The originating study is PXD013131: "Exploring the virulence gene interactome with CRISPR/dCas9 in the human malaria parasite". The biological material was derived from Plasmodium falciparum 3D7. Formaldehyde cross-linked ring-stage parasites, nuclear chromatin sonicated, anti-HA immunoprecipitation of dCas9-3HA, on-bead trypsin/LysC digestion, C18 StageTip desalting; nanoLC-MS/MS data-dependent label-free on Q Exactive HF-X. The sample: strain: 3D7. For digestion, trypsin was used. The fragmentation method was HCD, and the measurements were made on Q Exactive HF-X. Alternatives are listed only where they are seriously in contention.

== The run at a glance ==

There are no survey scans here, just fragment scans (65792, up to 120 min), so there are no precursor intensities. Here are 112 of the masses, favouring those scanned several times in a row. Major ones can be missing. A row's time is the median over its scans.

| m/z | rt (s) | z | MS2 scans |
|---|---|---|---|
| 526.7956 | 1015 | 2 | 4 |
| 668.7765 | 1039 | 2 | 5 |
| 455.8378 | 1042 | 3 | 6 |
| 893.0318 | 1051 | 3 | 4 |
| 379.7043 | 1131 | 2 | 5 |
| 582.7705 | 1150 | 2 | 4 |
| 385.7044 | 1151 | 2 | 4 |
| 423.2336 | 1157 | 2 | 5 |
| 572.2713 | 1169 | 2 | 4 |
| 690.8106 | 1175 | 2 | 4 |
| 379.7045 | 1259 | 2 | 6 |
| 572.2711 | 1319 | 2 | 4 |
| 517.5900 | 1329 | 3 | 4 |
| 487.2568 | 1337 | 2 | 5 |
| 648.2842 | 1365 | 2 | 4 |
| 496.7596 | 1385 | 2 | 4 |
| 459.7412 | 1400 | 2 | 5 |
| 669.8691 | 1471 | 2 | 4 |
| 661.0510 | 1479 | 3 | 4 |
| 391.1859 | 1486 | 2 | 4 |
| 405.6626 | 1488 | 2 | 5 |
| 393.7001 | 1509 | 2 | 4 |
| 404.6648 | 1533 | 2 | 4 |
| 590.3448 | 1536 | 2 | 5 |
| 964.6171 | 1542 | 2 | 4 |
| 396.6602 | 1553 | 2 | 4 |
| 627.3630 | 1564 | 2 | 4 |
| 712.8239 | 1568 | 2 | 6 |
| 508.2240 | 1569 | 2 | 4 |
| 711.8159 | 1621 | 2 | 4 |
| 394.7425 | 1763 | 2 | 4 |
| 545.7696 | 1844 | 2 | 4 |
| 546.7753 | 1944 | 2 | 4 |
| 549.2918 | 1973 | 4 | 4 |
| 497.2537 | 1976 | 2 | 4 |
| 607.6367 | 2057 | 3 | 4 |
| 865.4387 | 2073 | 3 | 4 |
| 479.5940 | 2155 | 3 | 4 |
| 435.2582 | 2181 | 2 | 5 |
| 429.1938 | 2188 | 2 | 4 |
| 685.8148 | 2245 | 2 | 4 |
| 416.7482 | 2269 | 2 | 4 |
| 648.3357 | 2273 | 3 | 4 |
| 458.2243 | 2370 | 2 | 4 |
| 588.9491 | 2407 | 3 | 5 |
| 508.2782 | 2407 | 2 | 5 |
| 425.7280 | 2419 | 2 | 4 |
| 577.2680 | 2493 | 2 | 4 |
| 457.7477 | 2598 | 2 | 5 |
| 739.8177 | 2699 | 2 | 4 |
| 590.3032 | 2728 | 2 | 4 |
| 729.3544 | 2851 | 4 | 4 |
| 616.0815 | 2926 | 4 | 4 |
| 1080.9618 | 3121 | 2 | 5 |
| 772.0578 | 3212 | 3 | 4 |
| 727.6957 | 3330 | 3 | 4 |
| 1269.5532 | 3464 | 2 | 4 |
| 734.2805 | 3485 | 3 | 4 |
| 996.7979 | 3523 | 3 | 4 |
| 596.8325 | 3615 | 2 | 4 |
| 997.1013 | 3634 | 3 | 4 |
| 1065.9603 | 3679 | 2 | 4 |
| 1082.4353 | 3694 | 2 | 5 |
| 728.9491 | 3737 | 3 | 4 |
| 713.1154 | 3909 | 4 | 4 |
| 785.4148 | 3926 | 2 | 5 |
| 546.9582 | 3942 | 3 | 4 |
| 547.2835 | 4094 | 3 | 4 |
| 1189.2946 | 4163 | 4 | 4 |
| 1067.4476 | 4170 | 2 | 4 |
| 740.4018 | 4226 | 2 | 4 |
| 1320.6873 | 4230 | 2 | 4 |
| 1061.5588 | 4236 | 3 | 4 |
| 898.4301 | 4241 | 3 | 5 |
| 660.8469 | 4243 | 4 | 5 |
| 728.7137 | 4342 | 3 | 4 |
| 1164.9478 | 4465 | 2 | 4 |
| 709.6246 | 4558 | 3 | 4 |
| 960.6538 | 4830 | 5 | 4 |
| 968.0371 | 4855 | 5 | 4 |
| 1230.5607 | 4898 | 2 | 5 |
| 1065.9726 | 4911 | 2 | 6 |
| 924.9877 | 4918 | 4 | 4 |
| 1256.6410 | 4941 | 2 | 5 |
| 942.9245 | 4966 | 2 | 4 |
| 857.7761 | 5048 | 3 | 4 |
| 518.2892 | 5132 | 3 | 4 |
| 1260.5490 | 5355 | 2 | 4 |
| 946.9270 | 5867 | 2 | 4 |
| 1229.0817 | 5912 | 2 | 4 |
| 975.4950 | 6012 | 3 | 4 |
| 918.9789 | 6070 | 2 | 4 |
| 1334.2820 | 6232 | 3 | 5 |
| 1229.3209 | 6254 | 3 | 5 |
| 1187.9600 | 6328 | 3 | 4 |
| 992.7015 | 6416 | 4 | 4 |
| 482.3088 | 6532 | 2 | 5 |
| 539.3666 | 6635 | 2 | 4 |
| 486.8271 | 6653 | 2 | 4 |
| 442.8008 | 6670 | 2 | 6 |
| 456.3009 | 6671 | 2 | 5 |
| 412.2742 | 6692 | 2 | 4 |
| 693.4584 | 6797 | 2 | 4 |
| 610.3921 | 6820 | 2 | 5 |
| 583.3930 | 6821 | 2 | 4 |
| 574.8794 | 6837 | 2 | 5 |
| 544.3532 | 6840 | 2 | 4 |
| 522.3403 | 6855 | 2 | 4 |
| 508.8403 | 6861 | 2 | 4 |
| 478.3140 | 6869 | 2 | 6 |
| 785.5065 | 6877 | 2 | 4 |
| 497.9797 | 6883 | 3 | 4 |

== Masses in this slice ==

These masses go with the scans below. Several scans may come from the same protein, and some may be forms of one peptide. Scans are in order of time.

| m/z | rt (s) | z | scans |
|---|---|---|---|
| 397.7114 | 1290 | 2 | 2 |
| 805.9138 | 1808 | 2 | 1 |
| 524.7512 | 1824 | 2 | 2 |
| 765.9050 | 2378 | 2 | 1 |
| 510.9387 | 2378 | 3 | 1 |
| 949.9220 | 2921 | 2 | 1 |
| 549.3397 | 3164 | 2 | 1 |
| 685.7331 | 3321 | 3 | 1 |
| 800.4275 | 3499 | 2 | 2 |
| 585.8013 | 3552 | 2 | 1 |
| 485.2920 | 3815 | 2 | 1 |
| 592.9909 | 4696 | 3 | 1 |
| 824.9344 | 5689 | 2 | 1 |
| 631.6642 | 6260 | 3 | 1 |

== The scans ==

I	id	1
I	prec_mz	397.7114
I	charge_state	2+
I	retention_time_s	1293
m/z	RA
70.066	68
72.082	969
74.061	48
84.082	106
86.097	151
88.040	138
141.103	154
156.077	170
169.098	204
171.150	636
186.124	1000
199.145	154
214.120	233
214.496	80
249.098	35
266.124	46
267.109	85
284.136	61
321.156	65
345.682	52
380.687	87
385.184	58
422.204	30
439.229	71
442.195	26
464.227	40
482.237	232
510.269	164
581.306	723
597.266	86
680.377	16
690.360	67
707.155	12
Best candidate: NVAATYR
Posterior probability: 0.98
Alternative assignments: nothing close
Source protein: 14-3-3 protein I (14-3-3I, C0H4V6)
Assigned peaks: 439.229 [y3] | 510.269 [y4] | 581.306 [y5] | 680.377 [y6] | 214.120 [b2] | 321.156 [y2-NH3] | 422.204 [y3-NH3] | 186.124 [a2] | 72.082 [imm. V] | 74.061 [imm. T]

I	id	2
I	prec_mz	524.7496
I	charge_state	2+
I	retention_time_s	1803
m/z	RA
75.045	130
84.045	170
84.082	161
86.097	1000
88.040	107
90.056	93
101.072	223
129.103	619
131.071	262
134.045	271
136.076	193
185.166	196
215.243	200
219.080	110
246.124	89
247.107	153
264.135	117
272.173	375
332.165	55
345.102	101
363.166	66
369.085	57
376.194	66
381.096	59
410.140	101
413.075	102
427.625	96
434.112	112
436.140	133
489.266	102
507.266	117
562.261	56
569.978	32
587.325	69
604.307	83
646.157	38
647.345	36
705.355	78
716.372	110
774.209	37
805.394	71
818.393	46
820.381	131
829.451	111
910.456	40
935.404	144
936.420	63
Best candidate: IDDTDLSNR
Posterior probability: 0.99
Alternative assignments: nothing close
Source protein: PHAX domain-containing protein, putative (PF3D7_1021900, Q8IJI4)
Assigned peaks: 376.194 [y3] | 604.307 [y5] | 705.355 [y6] | 820.381 [y7] | 935.404 [y8] | 86.097 [imm. L/I] | 88.040 [imm. D]

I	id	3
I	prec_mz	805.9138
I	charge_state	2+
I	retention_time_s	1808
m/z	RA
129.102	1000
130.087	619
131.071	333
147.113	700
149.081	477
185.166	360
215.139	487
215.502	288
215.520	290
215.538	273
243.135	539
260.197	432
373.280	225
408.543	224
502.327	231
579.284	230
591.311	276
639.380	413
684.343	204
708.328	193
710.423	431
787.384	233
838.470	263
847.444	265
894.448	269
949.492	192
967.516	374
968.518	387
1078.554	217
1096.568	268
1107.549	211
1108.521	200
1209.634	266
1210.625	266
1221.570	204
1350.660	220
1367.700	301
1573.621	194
Best candidate: LEGTNQEQAHEIIK as its M+1 isotope
Posterior probability: 0.99
Alternative assignments: nothing close
Source protein: Succinate--CoA ligase [ADP-forming] subunit beta, mitochondrial (PF3D7_1431600, Q8ILE9)
Assigned peaks: 147.113 [y1] | 260.197 [y2] | 373.280 [y3] | 502.327 [y4] | 639.380 [y5] | 710.423 [y6] | 838.470 [y7] | 967.516 [y8] | 1209.634 [y10] | 1367.700 [y12] | 684.343 [y12++] | 243.135 [b2] | 1108.521 [b10] | 129.102 [y1-H2O] | 130.087 [y1-NH3] | 949.492 [y8-H2O] | 1078.554 [y9-NH3] | 1350.660 [y12-NH3] | 215.139 [a2] | 968.518 [y8 iso1]

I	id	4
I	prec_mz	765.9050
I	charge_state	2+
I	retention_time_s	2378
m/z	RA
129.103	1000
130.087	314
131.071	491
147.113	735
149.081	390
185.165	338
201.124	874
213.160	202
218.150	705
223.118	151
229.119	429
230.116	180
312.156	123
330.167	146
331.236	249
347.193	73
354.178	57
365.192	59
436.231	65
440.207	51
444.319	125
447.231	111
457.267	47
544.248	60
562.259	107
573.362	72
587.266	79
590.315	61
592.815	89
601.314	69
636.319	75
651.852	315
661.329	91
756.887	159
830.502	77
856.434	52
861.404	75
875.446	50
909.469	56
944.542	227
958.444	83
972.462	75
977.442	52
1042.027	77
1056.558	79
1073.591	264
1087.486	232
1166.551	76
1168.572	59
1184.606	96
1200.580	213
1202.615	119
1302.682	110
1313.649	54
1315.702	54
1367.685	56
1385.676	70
Best candidate: DLTQENKEELLAK
Posterior probability: 0.99
Alternative assignments: nothing close
Source protein: Succinate--CoA ligase [ADP-forming] subunit beta, mitochondrial (PF3D7_1431600, Q8ILE9)
Assigned peaks: 147.113 [y1] | 218.150 [y2] | 331.236 [y3] | 444.319 [y4] | 573.362 [y5] | 830.502 [y7] | 944.542 [y8] | 1073.591 [y9] | 1302.682 [y11] | 651.852 [y11++] | 229.119 [b2] | 330.167 [b3] | 587.266 [b5] | 958.444 [b8] | 1087.486 [b9] | 544.248 [b9++] | 1200.580 [b10] | 1313.649 [b11] | 129.103 [y1-H2O] | 130.087 [y1-NH3] | 1056.558 [y9-NH3] | 1184.606 [y10-NH3] | 592.815 [y10-NH3++] | 312.156 [b3-H2O] | 440.207 [b4-H2O] | 1367.685 [b12-NH3] | 201.124 [a2] | 230.116 [int. TQ]

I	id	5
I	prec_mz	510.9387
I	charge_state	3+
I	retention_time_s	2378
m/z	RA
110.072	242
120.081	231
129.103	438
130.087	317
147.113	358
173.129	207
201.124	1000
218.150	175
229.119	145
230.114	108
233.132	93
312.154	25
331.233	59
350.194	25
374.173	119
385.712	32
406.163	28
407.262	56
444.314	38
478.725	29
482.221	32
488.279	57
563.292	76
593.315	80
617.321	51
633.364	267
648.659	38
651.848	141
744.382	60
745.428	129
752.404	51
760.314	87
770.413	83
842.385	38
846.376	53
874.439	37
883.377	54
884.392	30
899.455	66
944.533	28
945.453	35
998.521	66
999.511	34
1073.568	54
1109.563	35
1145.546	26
Same neutral mass as scan 4, in a different charge state and at about the same time. The peaks in common include scan 4's b2, y1, y2, y3, y4, y8, y9 and y11++.
Best candidate: DLTQENKEELLAK
Posterior probability: 0.99
Alternative assignments: nothing close
Source protein: Succinate--CoA ligase [ADP-forming] subunit beta, mitochondrial (PF3D7_1431600, Q8ILE9)
Assigned peaks: 147.113 [y1] | 218.150 [y2] | 331.233 [y3] | 444.314 [y4] | 944.533 [y8] | 1073.568 [y9] | 651.848 [y11++] | 229.119 [b2] | 129.103 [y1-H2O] | 130.087 [y1-NH3] | 312.154 [b3-H2O] | 201.124 [a2] | 230.114 [int. TQ]

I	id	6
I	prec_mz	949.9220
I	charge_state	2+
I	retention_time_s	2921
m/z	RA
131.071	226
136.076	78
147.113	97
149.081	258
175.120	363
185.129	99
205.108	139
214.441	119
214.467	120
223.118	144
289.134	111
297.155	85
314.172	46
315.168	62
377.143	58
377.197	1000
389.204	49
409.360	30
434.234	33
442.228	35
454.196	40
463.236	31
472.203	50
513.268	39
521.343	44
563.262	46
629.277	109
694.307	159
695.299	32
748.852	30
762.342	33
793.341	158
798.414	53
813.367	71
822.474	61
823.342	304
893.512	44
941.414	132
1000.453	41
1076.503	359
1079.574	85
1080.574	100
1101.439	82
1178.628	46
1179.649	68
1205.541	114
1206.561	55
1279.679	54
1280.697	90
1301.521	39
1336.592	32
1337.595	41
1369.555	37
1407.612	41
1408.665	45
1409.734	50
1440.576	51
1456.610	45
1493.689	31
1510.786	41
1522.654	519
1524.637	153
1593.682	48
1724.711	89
Best candidate: LAEQAERYDEMADAMR
Posterior probability: 0.99
Alternative assignments: nothing close
Source protein: 14-3-3 protein I (14-3-3I, C0H4V6)
Assigned peaks: 175.120 [y1] | 377.197 [y3] | 563.262 [y5] | 694.307 [y6] | 823.342 [y7] | 1101.439 [y9] | 629.277 [y10++] | 793.341 [y13++] | 185.129 [b2] | 314.172 [b3] | 442.228 [b4] | 513.268 [b5] | 798.414 [b7] | 1076.503 [b9] | 1205.541 [b10] | 1336.592 [b11] | 1407.612 [b12] | 1522.654 [b13] | 1593.682 [b14] | 1724.711 [b15] | 289.134 [y2-NH3] | 1369.555 [y11-NH3] | 1440.576 [y12-NH3] | 941.414 [prec-NH3++] | 136.076 [imm. Y] | 1337.595 [b11 iso1]

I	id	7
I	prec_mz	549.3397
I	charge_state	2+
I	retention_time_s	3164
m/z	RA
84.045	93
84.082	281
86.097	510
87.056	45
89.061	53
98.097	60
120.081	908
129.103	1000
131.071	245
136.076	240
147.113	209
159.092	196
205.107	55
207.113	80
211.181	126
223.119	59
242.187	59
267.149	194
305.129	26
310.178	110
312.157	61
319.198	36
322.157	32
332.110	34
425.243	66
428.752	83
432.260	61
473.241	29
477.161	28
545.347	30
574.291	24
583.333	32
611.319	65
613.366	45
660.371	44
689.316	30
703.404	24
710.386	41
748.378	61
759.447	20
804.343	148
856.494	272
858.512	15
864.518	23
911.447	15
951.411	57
Best candidate: KIPVDIWVK
Posterior probability: 0.99
Alternative assignments: nothing close
Source protein: non-specific serine/threonine protein kinase (PF3D7_1016400, Q8IJN3)
Assigned peaks: 147.113 [y1] | 432.260 [y3] | 545.347 [y4] | 660.371 [y5] | 759.447 [y6] | 856.494 [y7] | 428.752 [y7++] | 242.187 [b2] | 129.103 [y1-H2O] | 312.157 [int. PVD] | 425.243 [int. IPVD] | 611.319 [int. PVDIW] | 710.386 [int. PVDIWV] | 84.082 [imm. K-NH3] | 86.097 [imm. L/I] | 159.092 [imm. W]

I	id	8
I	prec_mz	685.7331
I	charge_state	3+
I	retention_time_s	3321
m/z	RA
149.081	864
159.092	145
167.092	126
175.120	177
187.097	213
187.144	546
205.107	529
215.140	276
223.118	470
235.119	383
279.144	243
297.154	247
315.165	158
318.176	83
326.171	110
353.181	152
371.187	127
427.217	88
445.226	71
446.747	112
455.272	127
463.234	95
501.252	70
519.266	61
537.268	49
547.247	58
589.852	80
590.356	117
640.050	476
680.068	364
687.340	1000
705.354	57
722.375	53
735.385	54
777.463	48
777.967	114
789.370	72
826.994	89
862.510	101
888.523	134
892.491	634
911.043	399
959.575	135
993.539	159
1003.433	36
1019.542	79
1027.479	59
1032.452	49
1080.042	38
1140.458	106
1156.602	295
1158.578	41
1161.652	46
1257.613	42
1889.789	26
Best candidate: HPPAVYVLPPAREQLVLR
Posterior probability: 0.90
Alternative assignments: nothing close
Assigned peaks: 175.120 [y1] | 589.852 [y10++] | 777.463 [y13++] | 826.994 [y14++] | 862.510 [y15++] | 911.043 [y16++] | 959.575 [y17++] | 640.050 [y17+++] | 235.119 [b2] | 680.068 [prec-NH3+++]

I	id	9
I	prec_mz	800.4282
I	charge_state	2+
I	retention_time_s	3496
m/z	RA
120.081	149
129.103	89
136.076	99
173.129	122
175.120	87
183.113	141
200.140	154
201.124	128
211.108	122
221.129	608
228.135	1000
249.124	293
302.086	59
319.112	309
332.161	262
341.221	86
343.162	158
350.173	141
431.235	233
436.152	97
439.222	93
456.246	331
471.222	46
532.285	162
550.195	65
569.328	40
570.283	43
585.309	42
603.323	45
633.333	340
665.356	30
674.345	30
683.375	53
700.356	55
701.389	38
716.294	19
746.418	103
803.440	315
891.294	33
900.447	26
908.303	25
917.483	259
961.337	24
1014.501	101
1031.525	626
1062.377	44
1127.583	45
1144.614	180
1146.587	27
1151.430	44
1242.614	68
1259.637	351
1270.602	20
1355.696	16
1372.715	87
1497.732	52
Best candidate: LNIDINNGLTTGQAR
Posterior probability: 0.99
Alternative assignments: nothing close
Source protein: Succinate--CoA ligase [ADP-forming] subunit beta, mitochondrial (PF3D7_1431600, Q8ILE9)
Assigned peaks: 175.120 [y1] | 431.235 [y4] | 532.285 [y5] | 633.333 [y6] | 746.418 [y7] | 803.440 [y8] | 917.483 [y9] | 1031.525 [y10] | 1144.614 [y11] | 1259.637 [y12] | 1372.715 [y13] | 228.135 [b2] | 341.221 [b3] | 456.246 [b4] | 569.328 [b5] | 683.375 [b6] | 900.447 [y9-NH3] | 1014.501 [y10-NH3] | 1127.583 [y11-NH3] | 1242.614 [y12-NH3] | 1355.696 [y13-NH3] | 211.108 [b2-NH3] | 439.222 [b4-NH3] | 200.140 [a2] | 343.162 [int. NID]

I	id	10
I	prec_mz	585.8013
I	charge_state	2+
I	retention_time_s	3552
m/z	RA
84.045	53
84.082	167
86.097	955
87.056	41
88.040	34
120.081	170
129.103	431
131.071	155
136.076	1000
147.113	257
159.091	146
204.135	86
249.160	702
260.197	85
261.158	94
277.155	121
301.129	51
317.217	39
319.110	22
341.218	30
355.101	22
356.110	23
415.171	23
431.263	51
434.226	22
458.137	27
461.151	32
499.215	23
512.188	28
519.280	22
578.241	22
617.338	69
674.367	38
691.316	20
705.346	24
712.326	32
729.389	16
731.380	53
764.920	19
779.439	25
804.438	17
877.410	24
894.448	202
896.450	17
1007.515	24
Best candidate: YIYNWNLGK
Posterior probability: 0.99
Alternative assignments: nothing close
Source protein: non-specific serine/threonine protein kinase (PF3D7_1016400, Q8IJN3)
Assigned peaks: 147.113 [y1] | 204.135 [y2] | 317.217 [y3] | 431.263 [y4] | 617.338 [y5] | 731.380 [y6] | 894.448 [y7] | 1007.515 [y8] | 277.155 [b2] | 129.103 [y1-H2O] | 877.410 [y7-NH3] | 249.160 [a2] | 301.129 [int. NW] | 415.171 [int. NWN] | 84.082 [imm. K-NH3] | 86.097 [imm. L/I] | 87.056 [imm. N] | 136.076 [imm. Y] | 159.091 [imm. W]

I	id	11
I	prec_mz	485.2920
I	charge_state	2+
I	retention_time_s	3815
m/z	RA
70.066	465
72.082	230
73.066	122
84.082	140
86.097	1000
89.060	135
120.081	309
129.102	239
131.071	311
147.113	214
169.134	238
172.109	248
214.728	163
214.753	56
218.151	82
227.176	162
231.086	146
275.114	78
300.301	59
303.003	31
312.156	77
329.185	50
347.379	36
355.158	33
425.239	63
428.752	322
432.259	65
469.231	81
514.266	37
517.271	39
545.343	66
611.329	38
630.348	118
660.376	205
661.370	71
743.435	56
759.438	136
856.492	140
Compared with scan 7, this peptide measures about 128.10 Da lighter. The peaks in common include that scan's y1, y3, y4, y5, y6, y7 and y7++.
Best candidate: IPVDIWVK
Posterior probability: 0.99
Alternative assignments: nothing close
Source protein: non-specific serine/threonine protein kinase (PF3D7_1016400, Q8IJN3)
Assigned peaks: 147.113 [y1] | 432.259 [y3] | 545.343 [y4] | 660.376 [y5] | 759.438 [y6] | 856.492 [y7] | 428.752 [y7++] | 425.239 [b4] | 129.102 [y1-H2O] | 312.156 [int. PVD] | 514.266 [int. VDIW] | 70.066 [imm. P] | 72.082 [imm. V] | 84.082 [imm. K-NH3] | 86.097 [imm. L/I]

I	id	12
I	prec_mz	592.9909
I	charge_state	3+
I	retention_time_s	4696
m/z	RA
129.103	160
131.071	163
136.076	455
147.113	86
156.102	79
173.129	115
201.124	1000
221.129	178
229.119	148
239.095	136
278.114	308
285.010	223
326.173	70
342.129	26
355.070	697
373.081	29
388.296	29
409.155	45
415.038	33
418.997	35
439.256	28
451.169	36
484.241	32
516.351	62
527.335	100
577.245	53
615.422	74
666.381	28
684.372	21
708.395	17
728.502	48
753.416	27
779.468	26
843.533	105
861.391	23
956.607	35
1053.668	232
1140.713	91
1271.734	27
Best candidate: DIYNMSPLDIVQIKK
Posterior probability: 0.99
Alternative assignments: nothing close
Source protein: PHAX domain-containing protein, putative (PF3D7_1021900, Q8IJI4)
Assigned peaks: 147.113 [y1] | 388.296 [y3] | 516.351 [y4] | 615.422 [y5] | 728.502 [y6] | 843.533 [y7] | 956.607 [y8] | 1053.668 [y9] | 527.335 [y9++] | 1140.713 [y10] | 1271.734 [y11] | 229.119 [b2] | 129.103 [y1-H2O] | 201.124 [a2] | 278.114 [int. YN] | 326.173 [int. PLD] | 409.155 [int. YNM] | 439.256 [int. PLDI] | 666.381 [int. PLDIVQ] | 136.076 [imm. Y]

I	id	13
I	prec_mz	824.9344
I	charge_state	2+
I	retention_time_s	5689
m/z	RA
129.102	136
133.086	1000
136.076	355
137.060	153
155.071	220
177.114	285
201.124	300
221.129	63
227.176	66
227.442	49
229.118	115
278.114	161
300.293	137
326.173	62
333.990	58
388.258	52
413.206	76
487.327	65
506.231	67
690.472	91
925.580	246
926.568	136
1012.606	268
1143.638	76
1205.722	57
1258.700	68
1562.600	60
Compared with scan 12, this peptide measures about 128.10 Da lighter. The peaks in common include scan 12's b2. Shifted by that mass: that scan's y4 to 388.258 (y3 here), y5 to 487.327 (y4 here), y9 to 925.580 (y8 here), y10 to 1012.606 (y9 here), y11 to 1143.638 (y10 here).
Best candidate: DIYNMSPLDIVQIK
Posterior probability: 0.90
Alternative assignments: nothing close
Source protein: PHAX domain-containing protein, putative (PF3D7_1021900, Q8IJI4)
Assigned peaks: 388.258 [y3] | 487.327 [y4] | 925.580 [y8] | 1012.606 [y9] | 1143.638 [y10] | 229.118 [b2] | 506.231 [b4] | 129.102 [y1-H2O] | 201.124 [a2] | 326.173 [int. PLD] | 413.206 [int. SPLD] | 136.076 [imm. Y]

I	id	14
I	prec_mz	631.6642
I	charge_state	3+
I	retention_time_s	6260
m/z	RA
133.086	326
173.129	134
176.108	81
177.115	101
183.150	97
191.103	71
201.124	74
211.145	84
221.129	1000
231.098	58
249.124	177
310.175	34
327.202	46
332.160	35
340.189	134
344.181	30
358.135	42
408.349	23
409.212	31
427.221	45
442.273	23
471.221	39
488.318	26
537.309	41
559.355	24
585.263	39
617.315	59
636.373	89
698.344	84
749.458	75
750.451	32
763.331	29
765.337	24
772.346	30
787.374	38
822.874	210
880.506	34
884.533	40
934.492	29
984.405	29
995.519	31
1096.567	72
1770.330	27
Best candidate: NDQLNIVTDMIVNLYK
Posterior probability: 0.99
Alternative assignments: nothing close
Source protein: Succinate--CoA ligase [ADP-forming] subunit beta, mitochondrial (PF3D7_1431600, Q8ILE9)
Assigned peaks: 310.175 [y2] | 537.309 [y4] | 636.373 [y5] | 749.458 [y6] | 880.506 [y7] | 995.519 [y8] | 1096.567 [y9] | 358.135 [b3] | 471.221 [b4] | 585.263 [b5] | 698.344 [b6]

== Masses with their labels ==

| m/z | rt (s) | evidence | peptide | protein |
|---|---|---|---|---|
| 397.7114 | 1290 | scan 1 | NVAATYR | 14-3-3I |
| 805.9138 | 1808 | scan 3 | LEGTNQEQAHEIIK as its M+1 isotope | Succinate--CoA ligase [ADP-forming] subunit beta, mitochondrial (Q8ILE9) |
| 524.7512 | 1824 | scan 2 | IDDTDLSNR | PHAX domain-containing protein, putative (Q8IJI4) |
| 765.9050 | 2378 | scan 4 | DLTQENKEELLAK | Succinate--CoA ligase [ADP-forming] subunit beta, mitochondrial (Q8ILE9) |
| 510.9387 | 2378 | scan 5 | DLTQENKEELLAK | Succinate--CoA ligase [ADP-forming] subunit beta, mitochondrial (Q8ILE9) |
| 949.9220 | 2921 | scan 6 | LAEQAERYDEMADAMR | 14-3-3I |
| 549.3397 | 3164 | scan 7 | KIPVDIWVK | non-specific serine/threonine protein kinase (Q8IJN3) |
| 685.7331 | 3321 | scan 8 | HPPAVYVLPPAREQLVLR | - |
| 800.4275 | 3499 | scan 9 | LNIDINNGLTTGQAR | Succinate--CoA ligase [ADP-forming] subunit beta, mitochondrial (Q8ILE9) |
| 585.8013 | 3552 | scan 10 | YIYNWNLGK | non-specific serine/threonine protein kinase (Q8IJN3) |
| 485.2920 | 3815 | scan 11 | IPVDIWVK | non-specific serine/threonine protein kinase (Q8IJN3) |
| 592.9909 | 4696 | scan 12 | DIYNMSPLDIVQIKK | PHAX domain-containing protein, putative (Q8IJI4) |
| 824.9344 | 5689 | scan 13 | DIYNMSPLDIVQIK | PHAX domain-containing protein, putative (Q8IJI4) |
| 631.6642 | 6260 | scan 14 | NDQLNIVTDMIVNLYK | Succinate--CoA ligase [ADP-forming] subunit beta, mitochondrial (Q8ILE9) |

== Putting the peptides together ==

- Scans 1 and 6: 2 peptides of 14-3-3 protein I (14-3-3I, C0H4V6). These scans cover residues 20-35 and 92-98 of its 262 residues.
- Scans 2, 12 and 13: 3 peptides of PHAX domain-containing protein, putative (PF3D7_1021900, Q8IJI4). These scans cover residues 1519-1527 and 1590-1604 of its 2290 residues.
- Scans 3, 4, 5, 9 and 14: 4 peptides of Succinate--CoA ligase [ADP-forming] subunit beta, mitochondrial (PF3D7_1431600, Q8ILE9). These scans cover residues 208-222, 232-247, 295-307 and 410-423 of its 462 residues.
- Scans 7, 10 and 11: 3 peptides of non-specific serine/threonine protein kinase (PF3D7_1016400, Q8IJN3). These scans cover residues 207-215 and 280-288 of its 609 residues.